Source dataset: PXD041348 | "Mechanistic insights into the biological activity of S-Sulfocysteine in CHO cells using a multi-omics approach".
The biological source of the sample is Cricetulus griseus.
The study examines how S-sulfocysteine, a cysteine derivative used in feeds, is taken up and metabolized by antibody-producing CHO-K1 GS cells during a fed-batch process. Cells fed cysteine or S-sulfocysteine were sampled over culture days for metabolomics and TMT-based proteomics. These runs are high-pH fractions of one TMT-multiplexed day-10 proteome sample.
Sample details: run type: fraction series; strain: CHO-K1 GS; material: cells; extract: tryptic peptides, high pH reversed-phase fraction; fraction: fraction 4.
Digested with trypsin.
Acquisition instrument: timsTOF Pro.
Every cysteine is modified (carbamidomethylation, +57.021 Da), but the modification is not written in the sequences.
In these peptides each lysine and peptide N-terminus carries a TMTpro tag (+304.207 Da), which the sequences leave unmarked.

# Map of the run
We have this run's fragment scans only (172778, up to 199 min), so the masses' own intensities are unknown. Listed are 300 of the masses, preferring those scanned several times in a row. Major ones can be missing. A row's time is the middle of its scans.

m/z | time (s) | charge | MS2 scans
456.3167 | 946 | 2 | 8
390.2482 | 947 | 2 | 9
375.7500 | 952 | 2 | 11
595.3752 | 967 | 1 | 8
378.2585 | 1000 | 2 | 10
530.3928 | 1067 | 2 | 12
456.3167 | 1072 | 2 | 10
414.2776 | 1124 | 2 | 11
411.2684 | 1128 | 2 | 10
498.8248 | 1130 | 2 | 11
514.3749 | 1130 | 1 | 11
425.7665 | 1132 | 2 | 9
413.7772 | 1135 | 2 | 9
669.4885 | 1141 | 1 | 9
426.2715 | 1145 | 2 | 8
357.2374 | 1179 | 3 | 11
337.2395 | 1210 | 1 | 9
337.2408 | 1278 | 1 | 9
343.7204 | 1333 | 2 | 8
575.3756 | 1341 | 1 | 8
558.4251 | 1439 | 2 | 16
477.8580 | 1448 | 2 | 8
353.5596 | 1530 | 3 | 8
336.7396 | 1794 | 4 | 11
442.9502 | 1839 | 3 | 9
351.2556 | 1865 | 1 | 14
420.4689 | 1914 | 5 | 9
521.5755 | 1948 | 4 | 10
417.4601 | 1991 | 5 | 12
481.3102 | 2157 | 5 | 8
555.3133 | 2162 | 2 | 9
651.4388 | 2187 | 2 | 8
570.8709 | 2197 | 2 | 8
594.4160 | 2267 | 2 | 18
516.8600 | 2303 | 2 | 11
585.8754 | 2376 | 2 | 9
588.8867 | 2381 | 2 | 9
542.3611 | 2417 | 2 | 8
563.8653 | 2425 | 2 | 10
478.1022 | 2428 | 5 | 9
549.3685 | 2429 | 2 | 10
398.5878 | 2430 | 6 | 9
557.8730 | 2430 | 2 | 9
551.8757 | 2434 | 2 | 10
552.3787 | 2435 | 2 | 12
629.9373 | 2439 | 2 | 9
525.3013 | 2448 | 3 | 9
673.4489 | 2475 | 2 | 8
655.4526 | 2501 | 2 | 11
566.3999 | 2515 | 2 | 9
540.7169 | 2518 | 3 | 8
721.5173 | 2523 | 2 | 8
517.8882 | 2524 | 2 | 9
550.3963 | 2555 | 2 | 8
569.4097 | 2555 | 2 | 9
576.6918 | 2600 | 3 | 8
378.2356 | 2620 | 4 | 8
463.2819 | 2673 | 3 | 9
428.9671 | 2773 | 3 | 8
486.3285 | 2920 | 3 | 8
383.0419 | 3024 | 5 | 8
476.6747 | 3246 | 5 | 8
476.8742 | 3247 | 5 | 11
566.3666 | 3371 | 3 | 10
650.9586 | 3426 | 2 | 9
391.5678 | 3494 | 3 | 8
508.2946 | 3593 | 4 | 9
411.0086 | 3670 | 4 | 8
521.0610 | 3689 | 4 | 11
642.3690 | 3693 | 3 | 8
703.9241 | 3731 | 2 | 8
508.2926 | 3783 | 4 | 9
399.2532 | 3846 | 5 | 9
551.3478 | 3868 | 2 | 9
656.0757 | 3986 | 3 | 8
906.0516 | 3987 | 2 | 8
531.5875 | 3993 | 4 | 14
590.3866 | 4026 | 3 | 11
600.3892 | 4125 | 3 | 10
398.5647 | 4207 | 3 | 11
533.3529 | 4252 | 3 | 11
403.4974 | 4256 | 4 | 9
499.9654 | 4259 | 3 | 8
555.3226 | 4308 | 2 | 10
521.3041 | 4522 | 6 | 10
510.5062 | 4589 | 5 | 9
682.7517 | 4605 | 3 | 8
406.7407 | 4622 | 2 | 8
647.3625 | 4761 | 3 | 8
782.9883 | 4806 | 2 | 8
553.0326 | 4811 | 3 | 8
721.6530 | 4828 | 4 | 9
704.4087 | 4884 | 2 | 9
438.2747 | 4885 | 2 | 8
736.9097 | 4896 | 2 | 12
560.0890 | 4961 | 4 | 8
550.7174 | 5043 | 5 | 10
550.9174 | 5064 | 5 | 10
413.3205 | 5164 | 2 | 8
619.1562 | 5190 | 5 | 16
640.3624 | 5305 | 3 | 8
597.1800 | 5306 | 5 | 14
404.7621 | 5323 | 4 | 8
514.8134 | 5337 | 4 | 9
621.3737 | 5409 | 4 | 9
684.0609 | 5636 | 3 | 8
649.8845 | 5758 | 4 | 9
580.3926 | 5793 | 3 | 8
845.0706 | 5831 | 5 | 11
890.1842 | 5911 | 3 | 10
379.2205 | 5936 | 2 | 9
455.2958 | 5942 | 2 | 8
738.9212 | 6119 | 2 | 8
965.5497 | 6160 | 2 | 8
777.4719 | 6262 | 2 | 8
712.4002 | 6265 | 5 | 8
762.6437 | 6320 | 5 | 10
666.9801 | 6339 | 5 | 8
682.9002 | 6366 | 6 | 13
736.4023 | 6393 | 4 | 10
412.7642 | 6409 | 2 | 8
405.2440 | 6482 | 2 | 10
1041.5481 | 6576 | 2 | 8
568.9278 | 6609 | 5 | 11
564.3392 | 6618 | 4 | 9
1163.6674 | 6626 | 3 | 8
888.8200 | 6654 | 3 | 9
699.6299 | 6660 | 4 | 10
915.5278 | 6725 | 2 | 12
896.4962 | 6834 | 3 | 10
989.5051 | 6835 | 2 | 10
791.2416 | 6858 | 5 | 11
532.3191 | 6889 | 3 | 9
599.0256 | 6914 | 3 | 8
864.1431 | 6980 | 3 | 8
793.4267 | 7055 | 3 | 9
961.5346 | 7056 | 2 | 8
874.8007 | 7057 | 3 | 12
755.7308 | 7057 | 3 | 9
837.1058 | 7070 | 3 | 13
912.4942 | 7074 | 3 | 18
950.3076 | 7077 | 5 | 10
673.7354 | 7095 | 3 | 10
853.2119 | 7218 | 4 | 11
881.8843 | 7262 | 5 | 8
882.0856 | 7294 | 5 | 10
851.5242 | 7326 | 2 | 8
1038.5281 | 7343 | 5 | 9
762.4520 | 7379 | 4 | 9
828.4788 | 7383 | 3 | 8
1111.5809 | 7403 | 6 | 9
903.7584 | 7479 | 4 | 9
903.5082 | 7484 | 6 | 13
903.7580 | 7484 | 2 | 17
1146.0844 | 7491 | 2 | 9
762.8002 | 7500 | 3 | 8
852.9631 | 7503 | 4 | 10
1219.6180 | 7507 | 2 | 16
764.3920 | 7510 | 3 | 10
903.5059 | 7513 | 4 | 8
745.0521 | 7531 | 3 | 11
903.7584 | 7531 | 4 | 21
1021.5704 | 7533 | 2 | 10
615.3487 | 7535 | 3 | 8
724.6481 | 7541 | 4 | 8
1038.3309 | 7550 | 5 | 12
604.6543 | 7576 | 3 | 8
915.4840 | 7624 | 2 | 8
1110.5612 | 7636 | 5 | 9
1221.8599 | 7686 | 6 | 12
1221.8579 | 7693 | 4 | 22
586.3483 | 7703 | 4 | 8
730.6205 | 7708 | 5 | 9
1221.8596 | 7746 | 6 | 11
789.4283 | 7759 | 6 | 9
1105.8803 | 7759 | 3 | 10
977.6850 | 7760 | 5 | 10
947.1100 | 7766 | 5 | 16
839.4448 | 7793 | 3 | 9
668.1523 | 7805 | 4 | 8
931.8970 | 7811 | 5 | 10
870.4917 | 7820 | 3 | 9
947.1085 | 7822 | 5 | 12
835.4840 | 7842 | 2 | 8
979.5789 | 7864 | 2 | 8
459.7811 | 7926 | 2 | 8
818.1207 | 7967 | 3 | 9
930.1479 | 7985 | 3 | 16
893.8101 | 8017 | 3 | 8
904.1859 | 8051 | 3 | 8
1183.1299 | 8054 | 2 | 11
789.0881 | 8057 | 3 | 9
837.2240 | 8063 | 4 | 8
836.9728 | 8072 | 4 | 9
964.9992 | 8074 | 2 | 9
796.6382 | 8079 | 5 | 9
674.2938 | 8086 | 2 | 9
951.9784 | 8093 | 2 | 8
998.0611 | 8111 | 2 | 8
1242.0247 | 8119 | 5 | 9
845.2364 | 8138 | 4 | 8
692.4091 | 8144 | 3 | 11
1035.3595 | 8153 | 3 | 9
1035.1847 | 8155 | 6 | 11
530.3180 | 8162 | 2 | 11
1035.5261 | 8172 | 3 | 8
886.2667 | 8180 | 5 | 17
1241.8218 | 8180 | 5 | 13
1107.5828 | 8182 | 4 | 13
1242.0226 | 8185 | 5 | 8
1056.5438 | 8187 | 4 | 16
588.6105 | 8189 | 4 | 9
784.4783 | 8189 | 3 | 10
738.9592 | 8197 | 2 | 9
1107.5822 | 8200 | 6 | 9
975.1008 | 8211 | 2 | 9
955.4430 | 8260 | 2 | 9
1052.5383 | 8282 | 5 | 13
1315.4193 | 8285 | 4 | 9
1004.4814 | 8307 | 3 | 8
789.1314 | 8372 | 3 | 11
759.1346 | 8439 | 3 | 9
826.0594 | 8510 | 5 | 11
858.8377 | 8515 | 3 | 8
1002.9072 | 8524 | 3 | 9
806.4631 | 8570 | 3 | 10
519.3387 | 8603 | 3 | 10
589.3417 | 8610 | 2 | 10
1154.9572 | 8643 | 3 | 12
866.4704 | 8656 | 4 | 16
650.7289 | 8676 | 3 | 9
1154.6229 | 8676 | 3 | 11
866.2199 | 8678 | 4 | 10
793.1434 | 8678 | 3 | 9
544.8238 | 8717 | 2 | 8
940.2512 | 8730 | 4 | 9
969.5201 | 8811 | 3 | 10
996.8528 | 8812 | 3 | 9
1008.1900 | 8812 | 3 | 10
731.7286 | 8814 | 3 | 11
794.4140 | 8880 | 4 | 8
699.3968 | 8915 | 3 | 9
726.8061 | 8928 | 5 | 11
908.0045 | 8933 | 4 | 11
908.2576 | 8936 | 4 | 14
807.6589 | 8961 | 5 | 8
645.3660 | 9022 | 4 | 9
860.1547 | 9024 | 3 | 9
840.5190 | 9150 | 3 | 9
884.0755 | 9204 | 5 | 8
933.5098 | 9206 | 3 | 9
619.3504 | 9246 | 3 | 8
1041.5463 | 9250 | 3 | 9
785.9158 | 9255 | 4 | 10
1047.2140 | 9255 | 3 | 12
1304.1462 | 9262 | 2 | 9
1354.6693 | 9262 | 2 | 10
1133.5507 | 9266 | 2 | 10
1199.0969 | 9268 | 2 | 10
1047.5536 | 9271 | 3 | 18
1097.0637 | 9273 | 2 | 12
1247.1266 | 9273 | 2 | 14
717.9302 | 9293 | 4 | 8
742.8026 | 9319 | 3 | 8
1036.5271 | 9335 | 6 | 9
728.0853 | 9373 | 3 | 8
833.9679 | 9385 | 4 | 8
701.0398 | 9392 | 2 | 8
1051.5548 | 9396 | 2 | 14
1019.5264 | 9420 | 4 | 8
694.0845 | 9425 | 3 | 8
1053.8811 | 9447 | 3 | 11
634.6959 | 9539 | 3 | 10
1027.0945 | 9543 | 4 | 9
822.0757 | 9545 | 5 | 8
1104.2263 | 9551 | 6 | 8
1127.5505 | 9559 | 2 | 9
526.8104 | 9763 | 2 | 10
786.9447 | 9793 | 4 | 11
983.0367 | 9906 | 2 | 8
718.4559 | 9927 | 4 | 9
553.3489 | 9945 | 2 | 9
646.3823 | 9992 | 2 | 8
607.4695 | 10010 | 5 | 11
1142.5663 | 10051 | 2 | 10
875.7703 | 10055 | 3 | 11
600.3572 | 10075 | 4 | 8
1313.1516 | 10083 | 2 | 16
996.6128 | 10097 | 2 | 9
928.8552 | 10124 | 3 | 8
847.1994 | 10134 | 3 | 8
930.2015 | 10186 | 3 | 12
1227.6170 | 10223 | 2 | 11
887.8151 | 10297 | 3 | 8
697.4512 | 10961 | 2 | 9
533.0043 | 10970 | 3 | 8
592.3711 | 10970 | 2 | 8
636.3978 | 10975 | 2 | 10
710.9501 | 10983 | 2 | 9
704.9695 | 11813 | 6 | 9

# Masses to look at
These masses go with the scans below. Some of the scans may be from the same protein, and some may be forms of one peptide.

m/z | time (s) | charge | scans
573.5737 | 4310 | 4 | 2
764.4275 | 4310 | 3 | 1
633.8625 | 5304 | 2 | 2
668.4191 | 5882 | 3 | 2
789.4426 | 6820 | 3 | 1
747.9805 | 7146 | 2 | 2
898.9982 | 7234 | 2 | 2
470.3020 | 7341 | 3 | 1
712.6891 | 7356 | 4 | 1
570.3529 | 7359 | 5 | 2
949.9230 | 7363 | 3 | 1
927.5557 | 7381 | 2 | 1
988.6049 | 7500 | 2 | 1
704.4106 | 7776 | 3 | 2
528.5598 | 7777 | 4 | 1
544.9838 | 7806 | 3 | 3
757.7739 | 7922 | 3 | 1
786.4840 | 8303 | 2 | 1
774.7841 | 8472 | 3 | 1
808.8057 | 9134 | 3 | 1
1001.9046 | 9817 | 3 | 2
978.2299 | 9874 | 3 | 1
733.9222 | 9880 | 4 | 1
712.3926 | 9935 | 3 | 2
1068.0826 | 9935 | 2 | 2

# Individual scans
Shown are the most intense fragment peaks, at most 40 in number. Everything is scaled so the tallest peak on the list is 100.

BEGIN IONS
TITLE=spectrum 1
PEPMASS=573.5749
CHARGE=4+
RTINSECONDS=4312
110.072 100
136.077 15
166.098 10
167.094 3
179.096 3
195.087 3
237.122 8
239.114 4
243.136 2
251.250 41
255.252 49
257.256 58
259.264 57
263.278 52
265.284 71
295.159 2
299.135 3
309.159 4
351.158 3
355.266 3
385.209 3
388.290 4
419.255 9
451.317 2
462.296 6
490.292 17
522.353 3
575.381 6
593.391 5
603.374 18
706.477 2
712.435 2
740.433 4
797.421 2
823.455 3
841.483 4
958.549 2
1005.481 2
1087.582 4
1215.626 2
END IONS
Peptide call: NAIHTYTQAGSHLAAK [99%]
Assignments:
110.072 Imm-H
136.077 Imm-Y
419.255 b_1
451.317 y_1
462.296 a_2
490.292 b_2
522.353 y_2
575.381 a_3
593.391 y_3
603.374 b_3
706.477 y_4
712.435 a_4
740.433 b_4
841.483 b_5
1087.582 b_7-H2O

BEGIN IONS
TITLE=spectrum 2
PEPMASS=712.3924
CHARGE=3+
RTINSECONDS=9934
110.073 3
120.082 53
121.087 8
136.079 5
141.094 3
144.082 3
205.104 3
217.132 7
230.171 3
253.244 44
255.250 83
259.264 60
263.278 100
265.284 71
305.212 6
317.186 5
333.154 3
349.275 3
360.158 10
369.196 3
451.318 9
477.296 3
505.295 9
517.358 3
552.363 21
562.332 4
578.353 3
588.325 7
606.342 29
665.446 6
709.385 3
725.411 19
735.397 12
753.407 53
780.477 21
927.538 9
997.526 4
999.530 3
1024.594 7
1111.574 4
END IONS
Peptide call: AETFPFNPFDLTK [99%]
Assignments:
120.082 Imm-F
121.087 Imm-F+i
305.212 cleaved tag
451.318 y_1
477.296 a_2
505.295 b_2
552.363 y_2
578.353 a_3
588.325 b_3-H2O
606.342 b_3
665.446 y_3
725.411 a_4
735.397 b_4-H2O
753.407 b_4
780.477 y_4
927.538 y_5
997.526 b_6
1024.594 y_6
1111.574 b_7

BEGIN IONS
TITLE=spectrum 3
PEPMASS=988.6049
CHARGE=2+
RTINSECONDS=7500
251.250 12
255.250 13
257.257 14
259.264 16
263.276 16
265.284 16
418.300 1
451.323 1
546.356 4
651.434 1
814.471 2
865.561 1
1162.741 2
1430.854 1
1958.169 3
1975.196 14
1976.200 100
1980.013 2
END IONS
Peptide call: IQPGNPSLTLSLK [90%]
Assignments:
418.300 b_1
451.323 y_1
546.356 b_2
651.434 y_3
814.471 b_5
865.561 y_5
1162.741 y_8
1430.854 y_11
1976.200 p

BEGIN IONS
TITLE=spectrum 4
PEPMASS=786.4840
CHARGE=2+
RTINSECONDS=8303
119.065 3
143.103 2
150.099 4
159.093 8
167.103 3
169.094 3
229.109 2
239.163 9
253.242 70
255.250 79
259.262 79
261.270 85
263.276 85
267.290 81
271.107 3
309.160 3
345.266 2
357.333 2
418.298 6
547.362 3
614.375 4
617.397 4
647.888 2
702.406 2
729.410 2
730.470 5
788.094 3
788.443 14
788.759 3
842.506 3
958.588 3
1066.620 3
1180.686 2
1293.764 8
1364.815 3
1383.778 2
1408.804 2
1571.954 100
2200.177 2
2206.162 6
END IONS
Peptide call: IQALLDKY [75%]
Assignments:
418.298 b_1
614.375 y_2
617.397 b_3
729.410 y_3
730.470 b_4
842.506 y_4
958.588 b_6
1571.954 p

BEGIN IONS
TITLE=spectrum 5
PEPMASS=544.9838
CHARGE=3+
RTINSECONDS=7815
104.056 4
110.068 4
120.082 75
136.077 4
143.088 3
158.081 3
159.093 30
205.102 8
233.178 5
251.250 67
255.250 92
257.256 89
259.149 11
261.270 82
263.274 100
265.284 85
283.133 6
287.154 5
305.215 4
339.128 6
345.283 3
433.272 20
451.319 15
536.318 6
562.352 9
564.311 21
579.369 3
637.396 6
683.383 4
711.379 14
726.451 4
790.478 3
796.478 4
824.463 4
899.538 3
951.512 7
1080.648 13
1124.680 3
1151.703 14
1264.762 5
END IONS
Peptide call: QMFLATWK [99%]
Assignments:
120.082 Imm-F
159.093 Imm-W
305.215 cleaved tag
433.272 b_1
451.319 y_1
536.318 a_2
564.311 b_2
637.396 y_2
683.383 a_3
711.379 b_3
824.463 b_4

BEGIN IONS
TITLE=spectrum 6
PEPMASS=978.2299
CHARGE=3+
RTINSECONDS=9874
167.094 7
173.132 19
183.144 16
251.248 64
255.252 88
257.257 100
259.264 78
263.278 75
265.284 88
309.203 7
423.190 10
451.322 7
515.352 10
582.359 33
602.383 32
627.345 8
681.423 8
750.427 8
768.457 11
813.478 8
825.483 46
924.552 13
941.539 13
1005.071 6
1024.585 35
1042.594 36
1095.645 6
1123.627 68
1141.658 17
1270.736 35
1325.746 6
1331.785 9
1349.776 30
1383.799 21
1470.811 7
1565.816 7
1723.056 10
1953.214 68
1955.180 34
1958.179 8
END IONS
Peptide call: PLSPNQTVELSLPLNTVGSVMK [99%]
Assignments:
451.322 y_1
515.352 b_2
582.359 y_2
602.383 b_3
681.423 y_3
768.457 y_4
813.478 b_5
825.483 y_5
924.552 y_6
941.539 b_6
1024.585 b_7-H2O
1042.594 b_7
1123.627 b_8-H2O
1141.658 b_8
1331.785 y_10-H2O
1349.776 y_10
1383.799 b_10
1470.811 b_11

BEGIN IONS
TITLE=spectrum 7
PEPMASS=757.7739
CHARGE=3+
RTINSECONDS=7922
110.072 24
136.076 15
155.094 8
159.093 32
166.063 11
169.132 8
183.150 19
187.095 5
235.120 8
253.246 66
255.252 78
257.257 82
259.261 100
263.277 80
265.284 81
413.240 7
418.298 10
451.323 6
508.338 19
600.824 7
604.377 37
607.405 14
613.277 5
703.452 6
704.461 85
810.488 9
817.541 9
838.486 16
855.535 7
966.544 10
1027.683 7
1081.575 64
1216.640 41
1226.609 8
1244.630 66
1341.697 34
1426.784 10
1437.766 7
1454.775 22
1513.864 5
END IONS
Peptide call: IWPHQDYPLIPVGK [99%]
Assignments:
110.072 Imm-H
136.076 Imm-Y
159.093 Imm-W
235.120 internal PH
418.298 b_1
451.323 y_1
508.338 y_2
604.377 b_2
607.405 y_3
704.461 y_4
810.488 a_4
817.541 y_5
838.486 b_4
966.544 b_5
1027.683 y_7
1081.575 b_6
1216.640 a_7
1226.609 b_7-H2O
1244.630 b_7
1341.697 b_8
1426.784 a_9
1437.766 b_9-NH3
1454.775 b_9

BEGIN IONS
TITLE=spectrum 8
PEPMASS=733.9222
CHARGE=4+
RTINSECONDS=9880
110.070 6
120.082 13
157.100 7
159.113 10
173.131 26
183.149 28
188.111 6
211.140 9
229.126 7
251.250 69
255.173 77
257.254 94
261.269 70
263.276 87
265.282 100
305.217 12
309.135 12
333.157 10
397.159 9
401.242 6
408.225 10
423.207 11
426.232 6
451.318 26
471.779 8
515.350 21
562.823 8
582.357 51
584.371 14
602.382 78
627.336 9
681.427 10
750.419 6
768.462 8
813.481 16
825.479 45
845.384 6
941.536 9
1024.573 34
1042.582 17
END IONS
Same neutral mass as scan 6, in a different charge state and at about the same time. Recurring here: that scan's b_5, b_6, b_7, y_1, y_2, y_3, y_4 and y_5.
Peptide call: PLSPNQTVELSLPLNTVGSVMK [90%]
Assignments:
426.232 internal PLNT
451.318 y_1
515.350 b_2
582.357 y_2
584.371 b_3-H2O
602.382 b_3
681.427 y_3
768.462 y_4
813.481 b_5
825.479 y_5
941.536 b_6
1024.573 b_7-H2O
1042.582 b_7

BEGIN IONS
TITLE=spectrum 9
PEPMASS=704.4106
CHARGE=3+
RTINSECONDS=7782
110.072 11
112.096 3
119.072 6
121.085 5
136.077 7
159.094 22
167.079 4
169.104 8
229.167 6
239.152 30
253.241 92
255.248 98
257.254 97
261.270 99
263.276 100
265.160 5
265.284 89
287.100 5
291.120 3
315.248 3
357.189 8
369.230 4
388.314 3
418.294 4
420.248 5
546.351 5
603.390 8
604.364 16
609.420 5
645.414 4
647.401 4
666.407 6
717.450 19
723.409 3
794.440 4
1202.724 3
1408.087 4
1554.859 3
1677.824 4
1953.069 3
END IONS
Peptide call: DAILFPSFIHSQK [55%]; alternatively DALLFPSFIHSQK [35%]
Mass alone cannot separate the I and L versions.
Assignments (top candidate):
110.072 Imm-H
420.248 b_1
604.364 b_3
666.407 y_3
717.450 b_4
723.409 b_10²⁺

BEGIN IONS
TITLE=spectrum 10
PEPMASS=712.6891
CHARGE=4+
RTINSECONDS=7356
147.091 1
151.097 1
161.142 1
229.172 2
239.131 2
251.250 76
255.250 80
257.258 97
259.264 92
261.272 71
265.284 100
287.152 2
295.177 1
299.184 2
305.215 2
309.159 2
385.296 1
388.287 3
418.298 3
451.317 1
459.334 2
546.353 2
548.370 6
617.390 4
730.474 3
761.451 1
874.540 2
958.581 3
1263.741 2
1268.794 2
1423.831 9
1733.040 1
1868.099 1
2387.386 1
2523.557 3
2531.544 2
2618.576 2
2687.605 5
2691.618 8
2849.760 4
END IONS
Peptide call: IQALLDKYNAEKPK [90%]
Assignments:
305.215 cleaved tag
418.298 b_1
451.317 y_1
546.353 b_2
548.370 y_2
617.390 b_3
730.474 b_4
958.581 b_6

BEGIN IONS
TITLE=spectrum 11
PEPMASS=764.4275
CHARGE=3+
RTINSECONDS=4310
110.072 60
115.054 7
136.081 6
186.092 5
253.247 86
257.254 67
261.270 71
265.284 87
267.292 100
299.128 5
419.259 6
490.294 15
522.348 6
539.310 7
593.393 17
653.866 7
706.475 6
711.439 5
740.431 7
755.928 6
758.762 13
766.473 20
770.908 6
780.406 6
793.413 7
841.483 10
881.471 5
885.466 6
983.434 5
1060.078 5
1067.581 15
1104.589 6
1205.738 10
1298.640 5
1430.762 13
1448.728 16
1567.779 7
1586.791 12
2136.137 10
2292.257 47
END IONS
Same neutral mass as scan 1, at another charge and at about the same time. Recurring here: that scan's b_1, b_2, b_4, b_5, y_2, y_3 and y_4.
Peptide call: NAIHTYTQAGSHLAAK [99%]
Assignments:
110.072 Imm-H
419.259 b_1
490.294 b_2
522.348 y_2
593.393 y_3
706.475 y_4
740.431 b_4
758.762 p-NH3³⁺
793.413 b_12²⁺
841.483 b_5
885.466 b_14²⁺
1430.762 b_11-H2O
1448.728 b_11
1567.779 b_12-H2O

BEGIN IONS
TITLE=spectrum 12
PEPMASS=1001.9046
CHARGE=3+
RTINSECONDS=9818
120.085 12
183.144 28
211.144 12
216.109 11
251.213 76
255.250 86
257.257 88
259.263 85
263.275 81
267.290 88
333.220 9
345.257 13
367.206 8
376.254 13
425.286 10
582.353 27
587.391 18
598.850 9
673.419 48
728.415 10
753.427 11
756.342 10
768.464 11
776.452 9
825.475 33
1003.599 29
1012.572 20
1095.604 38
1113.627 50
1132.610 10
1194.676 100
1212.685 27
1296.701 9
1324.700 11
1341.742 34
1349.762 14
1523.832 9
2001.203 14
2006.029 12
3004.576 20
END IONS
Compared with scan 6, the neutral mass is about 71.02 Da heavier. Recurring here: scan 6's y_2, y_4, y_5 and y_10. Shifted by that mass: scan 6's b_3 to 673.419 (b_4 here), b_6 to 1012.572 (b_7 here), b_7 to 1113.627 (b_8 here), b_8 to 1212.685 (b_9 here).
Peptide call: APLSPNQTVELSLPLNTVGSVMK [90%]
Assignments:
376.254 b_1
582.353 y_2
673.419 b_4
768.464 y_4
825.475 y_5
1012.572 b_7
1095.604 b_8-H2O
1113.627 b_8
1194.676 b_9-H2O
1212.685 b_9
1324.700 b_10-NH3
1341.742 b_10
1349.762 y_10
1523.832 b_12-H2O

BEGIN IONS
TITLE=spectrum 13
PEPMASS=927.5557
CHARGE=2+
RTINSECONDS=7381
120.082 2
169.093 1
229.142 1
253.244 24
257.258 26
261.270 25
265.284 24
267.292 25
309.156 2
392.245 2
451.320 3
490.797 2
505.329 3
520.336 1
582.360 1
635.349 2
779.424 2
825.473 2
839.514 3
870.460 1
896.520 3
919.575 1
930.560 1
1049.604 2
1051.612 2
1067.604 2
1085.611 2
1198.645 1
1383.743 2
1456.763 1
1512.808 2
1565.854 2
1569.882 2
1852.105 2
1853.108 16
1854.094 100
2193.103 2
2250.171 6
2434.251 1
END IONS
Against scan 8, the neutral mass is about 1078.56 Da lighter. Shared peaks include that scan's y_1, y_2 and y_5.
Peptide call: SLPLNTVGSVMK [90%]
Assignments:
392.245 b_1
451.320 y_1
505.329 b_2
582.360 y_2
825.473 y_5
930.560 b_6
1854.094 p

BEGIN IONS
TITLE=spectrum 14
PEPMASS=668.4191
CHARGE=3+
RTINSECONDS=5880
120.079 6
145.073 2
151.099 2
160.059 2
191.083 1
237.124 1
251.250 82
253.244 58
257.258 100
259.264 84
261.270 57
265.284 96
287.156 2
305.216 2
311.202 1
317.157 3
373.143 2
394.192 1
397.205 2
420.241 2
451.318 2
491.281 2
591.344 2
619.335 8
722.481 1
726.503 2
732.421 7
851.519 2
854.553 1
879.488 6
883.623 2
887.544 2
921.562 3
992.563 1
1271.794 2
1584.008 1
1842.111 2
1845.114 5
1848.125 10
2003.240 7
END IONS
Peptide call: DAQLFIQKK [90%]
Assignments:
120.079 Imm-F
305.216 cleaved tag
420.241 b_1
451.318 y_1
491.281 b_2
591.344 a_3
619.335 b_3
732.421 b_4
879.488 b_5
883.623 y_2
992.563 b_6
1584.008 y_8
2003.240 p

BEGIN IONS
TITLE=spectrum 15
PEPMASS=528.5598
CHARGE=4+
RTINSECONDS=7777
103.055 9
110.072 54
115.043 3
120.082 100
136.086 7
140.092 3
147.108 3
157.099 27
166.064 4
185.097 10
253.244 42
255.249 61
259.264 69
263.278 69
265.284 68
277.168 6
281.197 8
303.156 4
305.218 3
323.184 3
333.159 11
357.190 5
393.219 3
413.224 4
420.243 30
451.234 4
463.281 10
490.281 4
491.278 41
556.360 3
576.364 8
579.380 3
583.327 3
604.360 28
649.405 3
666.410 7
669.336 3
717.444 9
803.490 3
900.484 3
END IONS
Peptide call: DAILFPSFIHSQK [60%]; alternatively DALLFPSFIHSQK [35%]
Mass alone cannot separate the I and L versions.
Assignments (top candidate):
110.072 Imm-H
120.082 Imm-F
420.243 b_1
463.281 a_2
491.278 b_2
576.364 a_3
579.380 y_2
604.360 b_3
666.410 y_3
669.336 internal PSFIHS
717.444 b_4

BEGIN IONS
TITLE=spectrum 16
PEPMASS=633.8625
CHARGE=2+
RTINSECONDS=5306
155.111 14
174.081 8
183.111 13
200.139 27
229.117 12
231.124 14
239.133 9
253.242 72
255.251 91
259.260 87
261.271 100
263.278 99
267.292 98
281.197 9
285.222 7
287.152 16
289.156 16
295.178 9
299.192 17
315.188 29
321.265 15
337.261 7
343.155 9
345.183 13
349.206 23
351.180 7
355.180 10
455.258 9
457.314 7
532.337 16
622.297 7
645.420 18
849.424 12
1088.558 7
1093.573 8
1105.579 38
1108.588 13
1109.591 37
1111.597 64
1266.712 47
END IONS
Peptide call: LNIMTAGSR [90%]
Assignments:
532.337 b_2
622.297 y_6
645.420 b_3
849.424 y_8
1266.712 p

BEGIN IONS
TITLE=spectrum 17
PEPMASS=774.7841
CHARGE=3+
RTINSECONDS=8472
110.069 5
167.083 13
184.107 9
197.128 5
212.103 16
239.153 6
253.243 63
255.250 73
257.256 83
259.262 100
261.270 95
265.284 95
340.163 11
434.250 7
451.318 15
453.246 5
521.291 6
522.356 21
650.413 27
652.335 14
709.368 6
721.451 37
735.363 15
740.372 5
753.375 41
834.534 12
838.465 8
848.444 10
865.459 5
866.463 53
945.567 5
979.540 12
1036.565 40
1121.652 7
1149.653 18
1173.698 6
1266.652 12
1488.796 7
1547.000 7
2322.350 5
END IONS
Peptide call: ESMTLIGLPNQLAQAK [99%]
Assignments:
340.163 internal PNQ
434.250 b_1
451.318 y_1
453.246 internal LPNQ
521.291 b_2
522.356 y_2
650.413 y_3
652.335 b_3
721.451 y_4
735.363 b_4-H2O
753.375 b_4
834.534 y_5
838.465 a_5
848.444 b_5-H2O
866.463 b_5
945.567 y_6-NH3
979.540 b_6
1036.565 b_7
1121.652 a_8
1149.653 b_8
1173.698 y_8
1488.796 b_11

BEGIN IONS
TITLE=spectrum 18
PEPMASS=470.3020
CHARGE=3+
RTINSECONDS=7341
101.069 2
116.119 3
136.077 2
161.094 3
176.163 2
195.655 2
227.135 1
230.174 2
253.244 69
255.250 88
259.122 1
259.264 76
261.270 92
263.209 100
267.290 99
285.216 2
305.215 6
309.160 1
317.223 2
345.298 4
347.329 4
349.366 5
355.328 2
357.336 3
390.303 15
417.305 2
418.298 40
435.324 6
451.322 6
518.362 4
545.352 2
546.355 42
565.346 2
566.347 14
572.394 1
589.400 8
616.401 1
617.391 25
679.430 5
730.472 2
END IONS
Against scan 10, the neutral mass is about 1438.84 Da lighter. Shared peaks include that scan's b_1, b_2, b_3, b_4 and y_1.
Peptide call: IQALLDK [98%]
Assignments:
305.215 cleaved tag
390.303 a_1
418.298 b_1
451.322 y_1
518.362 a_2
546.355 b_2
566.347 y_2
589.400 a_3
617.391 b_3
679.430 y_3
730.472 b_4

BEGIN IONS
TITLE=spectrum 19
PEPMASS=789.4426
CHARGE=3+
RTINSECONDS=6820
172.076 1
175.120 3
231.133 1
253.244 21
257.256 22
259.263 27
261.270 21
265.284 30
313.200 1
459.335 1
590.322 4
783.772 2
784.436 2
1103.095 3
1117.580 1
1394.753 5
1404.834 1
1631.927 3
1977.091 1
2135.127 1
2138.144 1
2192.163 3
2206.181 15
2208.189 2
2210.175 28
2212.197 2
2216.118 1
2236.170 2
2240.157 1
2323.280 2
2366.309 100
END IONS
Peptide call: GGGNPIGDKLNIMTAGSR [70%]
Assignments:
175.120 y_1
590.322 b_4
783.772 p-NH3³⁺
1404.834 b_9
1631.927 b_11
1977.091 b_14
2192.163 b_17
2366.309 p

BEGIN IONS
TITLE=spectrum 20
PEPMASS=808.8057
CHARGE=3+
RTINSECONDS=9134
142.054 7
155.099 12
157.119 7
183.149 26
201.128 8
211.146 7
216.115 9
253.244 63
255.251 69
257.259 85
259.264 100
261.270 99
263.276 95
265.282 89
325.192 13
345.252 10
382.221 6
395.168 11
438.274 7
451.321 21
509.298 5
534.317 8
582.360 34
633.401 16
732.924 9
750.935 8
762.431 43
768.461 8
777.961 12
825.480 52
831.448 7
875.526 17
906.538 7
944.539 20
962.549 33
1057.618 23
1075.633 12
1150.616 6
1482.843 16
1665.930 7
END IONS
Compared with scan 8, this peptide measures about 508.26 Da lighter. Shared peaks include that scan's y_1, y_2, y_4 and y_5. Moved by the same mass: scan 8's b_7 to 534.317 (b_2 here).
Peptide call: QTVELSLPLNTVGSVMK [99%]
Assignments:
438.274 internal LPLN
451.321 y_1
534.317 b_2
582.360 y_2
762.431 b_4
768.461 y_4
825.480 y_5
875.526 b_5
906.538 y_6-H2O
944.539 b_6-H2O
962.549 b_6
1057.618 b_7-H2O
1075.633 b_7
1482.843 b_11-H2O

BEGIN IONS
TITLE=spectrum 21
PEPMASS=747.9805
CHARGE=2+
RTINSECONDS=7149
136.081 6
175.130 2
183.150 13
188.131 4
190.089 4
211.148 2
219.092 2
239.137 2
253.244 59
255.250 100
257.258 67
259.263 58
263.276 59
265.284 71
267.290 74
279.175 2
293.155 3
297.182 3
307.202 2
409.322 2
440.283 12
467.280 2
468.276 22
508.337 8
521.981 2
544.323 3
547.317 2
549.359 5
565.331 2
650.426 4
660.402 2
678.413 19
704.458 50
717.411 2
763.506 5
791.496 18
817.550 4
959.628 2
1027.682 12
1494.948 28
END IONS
Compared with scan 7, this peptide measures about 776.35 Da lighter. Recurring here: scan 7's y_2, y_4, y_5 and y_7. Shifted by that mass: that scan's b_7 to 468.276 (b_1 here), b_8 to 565.331 (b_2 here), b_9 to 678.413 (b_3 here).
Peptide call: YPLIPVGK [98%]
Assignments:
440.283 a_1
468.276 b_1
508.337 y_2
547.317 b_2-H2O
565.331 b_2
650.426 a_3
660.402 b_3-H2O
678.413 b_3
704.458 y_4
763.506 a_4
791.496 b_4
817.550 y_5
1027.682 y_7
1494.948 p

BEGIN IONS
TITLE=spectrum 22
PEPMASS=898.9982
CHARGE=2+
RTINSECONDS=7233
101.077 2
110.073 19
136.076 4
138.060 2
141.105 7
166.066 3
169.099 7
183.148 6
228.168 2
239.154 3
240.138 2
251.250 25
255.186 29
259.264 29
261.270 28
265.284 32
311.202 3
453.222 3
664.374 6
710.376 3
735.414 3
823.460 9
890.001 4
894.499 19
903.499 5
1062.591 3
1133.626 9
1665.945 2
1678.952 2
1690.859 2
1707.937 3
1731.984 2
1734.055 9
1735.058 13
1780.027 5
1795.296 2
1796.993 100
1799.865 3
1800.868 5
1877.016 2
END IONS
Peptide call: NSFGLAPAAPLQVHA [85%]
Assignments:
110.073 Imm-H
664.374 y_6
710.376 b_4
735.414 y_7
823.460 b_5
890.001 p-H2O²⁺
894.499 b_6
903.499 y_9
1062.591 b_8
1133.626 b_9
1707.937 b_14
1796.993 p

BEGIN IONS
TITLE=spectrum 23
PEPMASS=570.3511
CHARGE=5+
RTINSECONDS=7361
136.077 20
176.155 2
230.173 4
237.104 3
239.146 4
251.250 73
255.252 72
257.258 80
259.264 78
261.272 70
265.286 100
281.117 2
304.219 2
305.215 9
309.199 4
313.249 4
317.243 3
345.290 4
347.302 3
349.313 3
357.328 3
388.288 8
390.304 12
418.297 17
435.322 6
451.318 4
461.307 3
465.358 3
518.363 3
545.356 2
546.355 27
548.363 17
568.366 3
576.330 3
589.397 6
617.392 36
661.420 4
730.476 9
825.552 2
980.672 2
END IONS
The same neutral mass as scan 10, at another charge and at about the same time. Recurring here: that scan's b_1, b_2, b_3, b_4 and y_1.
Peptide call: IQALLDKYNAEKPK [99%]
Assignments:
136.077 Imm-Y
305.215 cleaved tag
390.304 a_1
418.297 b_1
451.318 y_1
518.363 a_2
546.355 b_2
589.397 a_3
617.392 b_3
661.420 internal LDK
730.476 b_4
825.552 b_5-H2O
980.672 y_3

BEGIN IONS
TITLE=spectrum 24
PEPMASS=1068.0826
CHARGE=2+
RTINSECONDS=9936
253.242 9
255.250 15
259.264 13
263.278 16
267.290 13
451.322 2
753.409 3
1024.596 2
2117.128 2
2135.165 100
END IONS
Same neutral mass as scan 2, at another charge and at about the same time. The peaks in common include that scan's b_4, y_1 and y_6.
Peptide call: AETFPFNPFDLTK [85%]
Assignments:
451.322 y_1
753.409 b_4
1024.596 y_6
2135.165 p

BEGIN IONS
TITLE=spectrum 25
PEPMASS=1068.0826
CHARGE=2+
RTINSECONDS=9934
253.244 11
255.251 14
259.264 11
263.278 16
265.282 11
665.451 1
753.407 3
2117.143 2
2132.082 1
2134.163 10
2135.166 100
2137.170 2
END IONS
Peptide call: AETFPFNPFDLTK [60%]
Assignments:
665.451 y_3
753.407 b_4
2135.166 p

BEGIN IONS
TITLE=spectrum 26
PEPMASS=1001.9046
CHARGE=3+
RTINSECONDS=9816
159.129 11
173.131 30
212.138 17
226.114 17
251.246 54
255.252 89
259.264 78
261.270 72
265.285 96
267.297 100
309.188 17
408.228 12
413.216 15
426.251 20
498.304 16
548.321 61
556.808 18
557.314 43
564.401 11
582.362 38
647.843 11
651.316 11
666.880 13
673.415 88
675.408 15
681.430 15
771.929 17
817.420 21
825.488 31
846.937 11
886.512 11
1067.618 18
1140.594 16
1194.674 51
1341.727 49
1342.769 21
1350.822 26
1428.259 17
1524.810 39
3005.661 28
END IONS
The same precursor as scan 12 and at about the same time. Recurring here: scan 12's b_4, b_10, y_2 and y_5.
Peptide call: APLSPNQTVELSLPLNTVGSVMK [60%]
Assignments:
582.362 y_2
666.880 y_10-NH3²⁺
673.415 b_4
681.430 y_3
825.488 y_5
1194.674 b_9-H2O
1341.727 b_10
1524.810 b_12-NH3

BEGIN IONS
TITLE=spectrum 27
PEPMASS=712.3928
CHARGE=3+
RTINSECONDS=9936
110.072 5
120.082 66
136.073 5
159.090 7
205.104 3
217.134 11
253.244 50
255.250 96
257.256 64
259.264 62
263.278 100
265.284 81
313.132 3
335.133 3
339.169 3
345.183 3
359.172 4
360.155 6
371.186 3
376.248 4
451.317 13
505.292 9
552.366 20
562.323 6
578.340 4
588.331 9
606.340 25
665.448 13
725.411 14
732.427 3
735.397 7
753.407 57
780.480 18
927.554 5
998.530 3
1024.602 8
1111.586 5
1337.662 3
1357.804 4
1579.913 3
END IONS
The same precursor as scan 2 and at about the same time. Recurring here: scan 2's b_4, b_7, y_1, y_2, y_3, y_4, y_5 and y_6.
Peptide call: AETFPFNPFDLTK [99%]
Assignments:
120.082 Imm-F
359.172 internal PFN
360.155 internal PFD
376.248 b_1
451.317 y_1
505.292 b_2
552.366 y_2
578.340 a_3
588.331 b_3-H2O
606.340 b_3
665.448 y_3
725.411 a_4
735.397 b_4-H2O
753.407 b_4
780.480 y_4
927.554 y_5
1024.602 y_6
1111.586 b_7
1337.662 b_9-H2O

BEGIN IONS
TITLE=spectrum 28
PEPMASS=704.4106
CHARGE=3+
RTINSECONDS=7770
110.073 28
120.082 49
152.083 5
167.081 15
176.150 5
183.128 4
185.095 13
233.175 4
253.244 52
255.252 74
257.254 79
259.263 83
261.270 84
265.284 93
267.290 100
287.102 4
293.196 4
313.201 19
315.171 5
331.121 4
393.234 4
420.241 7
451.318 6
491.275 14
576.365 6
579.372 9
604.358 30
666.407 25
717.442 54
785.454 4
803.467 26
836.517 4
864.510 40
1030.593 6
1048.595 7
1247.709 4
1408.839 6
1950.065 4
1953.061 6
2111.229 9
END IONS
Peptide call: DAILFPSFIHSQK [60%]; alternatively DALLFPSFIHSQK [35%]
Mass alone cannot separate the I and L versions.
Assignments (top candidate):
110.073 Imm-H
120.082 Imm-F
393.234 y_4-H2O²⁺
420.241 b_1
451.318 y_1
491.275 b_2
576.365 a_3
579.372 y_2
604.358 b_3
666.407 y_3
717.442 b_4
785.454 y_4-H2O
803.467 y_4
836.517 a_5
864.510 b_5
1030.593 b_7-H2O
1048.595 b_7
1247.709 y_8

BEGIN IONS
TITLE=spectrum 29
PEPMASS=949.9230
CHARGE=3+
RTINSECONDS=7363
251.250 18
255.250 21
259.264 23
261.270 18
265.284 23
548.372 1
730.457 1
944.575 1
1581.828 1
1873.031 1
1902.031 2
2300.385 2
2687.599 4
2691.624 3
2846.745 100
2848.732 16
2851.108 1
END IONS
Peptide call: IQALLDKYNAEKPK [60%]
Assignments:
548.372 y_2
2300.385 b_12

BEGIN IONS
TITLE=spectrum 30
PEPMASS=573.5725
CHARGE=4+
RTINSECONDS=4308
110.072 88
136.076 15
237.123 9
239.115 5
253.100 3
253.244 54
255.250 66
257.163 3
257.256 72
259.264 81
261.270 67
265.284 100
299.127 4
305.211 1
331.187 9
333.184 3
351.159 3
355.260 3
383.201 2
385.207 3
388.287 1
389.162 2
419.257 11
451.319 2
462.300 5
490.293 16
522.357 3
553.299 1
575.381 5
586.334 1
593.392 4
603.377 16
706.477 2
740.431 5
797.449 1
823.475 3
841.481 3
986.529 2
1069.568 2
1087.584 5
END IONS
Same neutral mass as scan 11, at another charge and at about the same time. Recurring here: scan 11's b_1, b_2, b_4, b_5, y_2, y_3 and y_4.
Peptide call: NAIHTYTQAGSHLAAK [99%]
Assignments:
110.072 Imm-H
136.076 Imm-Y
305.211 cleaved tag
419.257 b_1
451.319 y_1
462.300 a_2
490.293 b_2
522.357 y_2
553.299 b_7²⁺
575.381 a_3
593.392 y_3
603.377 b_3
706.477 y_4
740.431 b_4
823.475 b_5-H2O
841.481 b_5
986.529 b_6-H2O
1087.584 b_7-H2O

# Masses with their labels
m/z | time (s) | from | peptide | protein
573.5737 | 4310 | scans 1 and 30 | NAIHTYTQAGSHLAAK | Cat
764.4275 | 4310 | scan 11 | NAIHTYTQAGSHLAAK | Cat
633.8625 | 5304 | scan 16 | LNIMTAGSR | Cat
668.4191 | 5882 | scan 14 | DAQLFIQKK | Cat
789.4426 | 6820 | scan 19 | GGGNPIGDKLNIMTAGSR (uncertain) | Cat, if the peptide is right
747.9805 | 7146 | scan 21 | YPLIPVGK | Cat
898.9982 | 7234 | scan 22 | NSFGLAPAAPLQVHA | Ap1b1
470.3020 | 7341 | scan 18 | IQALLDK | Cat
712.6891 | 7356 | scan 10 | IQALLDKYNAEKPK | Cat
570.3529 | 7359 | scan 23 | IQALLDKYNAEKPK | Cat
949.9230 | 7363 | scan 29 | IQALLDKYNAEKPK (uncertain) | Cat, if the peptide is right
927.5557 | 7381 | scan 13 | SLPLNTVGSVMK | Ap1b1
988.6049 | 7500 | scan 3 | IQPGNPSLTLSLK | Ap1b1
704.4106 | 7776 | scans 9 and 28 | DAILFPSFIHSQK (I or L uncertain) | Cat
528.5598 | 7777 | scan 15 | DAILFPSFIHSQK (I or L uncertain) | Cat
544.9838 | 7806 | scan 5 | QMFLATWK | Ap1b1
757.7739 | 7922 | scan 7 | IWPHQDYPLIPVGK | Cat
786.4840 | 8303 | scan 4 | IQALLDKY (uncertain) | Cat, if the peptide is right
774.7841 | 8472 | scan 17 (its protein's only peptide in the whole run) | ESMTLIGLPNQLAQAK | E3 ubiquitin-protein ligase (G3ICB0) (rests on one peptide)
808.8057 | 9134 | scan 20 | QTVELSLPLNTVGSVMK | Ap1b1
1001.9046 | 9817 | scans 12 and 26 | APLSPNQTVELSLPLNTVGSVMK | Ap1b1
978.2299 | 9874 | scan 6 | PLSPNQTVELSLPLNTVGSVMK | Ap1b1
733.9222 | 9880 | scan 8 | PLSPNQTVELSLPLNTVGSVMK | Ap1b1
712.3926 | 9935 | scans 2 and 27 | AETFPFNPFDLTK | Cat
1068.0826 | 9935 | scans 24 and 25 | AETFPFNPFDLTK | Cat

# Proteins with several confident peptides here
- Scans 1, 2, 7, 9, 10, 11, 14, 15, 16, 18, 21, 23, 24, 27, 28 and 30: 9 peptides of Catalase (Cat, G3GYY6). These scans cover residues 67-75, 185-197, 317-343, 497-505 and 521-550 of its 555 residues. Scans 4, 19, 25 and 29 may belong here too.
- Scans 3, 5, 6, 8, 12, 13, 20 and 22: 7 peptides of AP complex subunit beta (Ap1b1, A0A8C2MXD4). These scans cover residues 773-809, 848-855 and 918-930 of its 950 residues. Scan 26 may belong here too.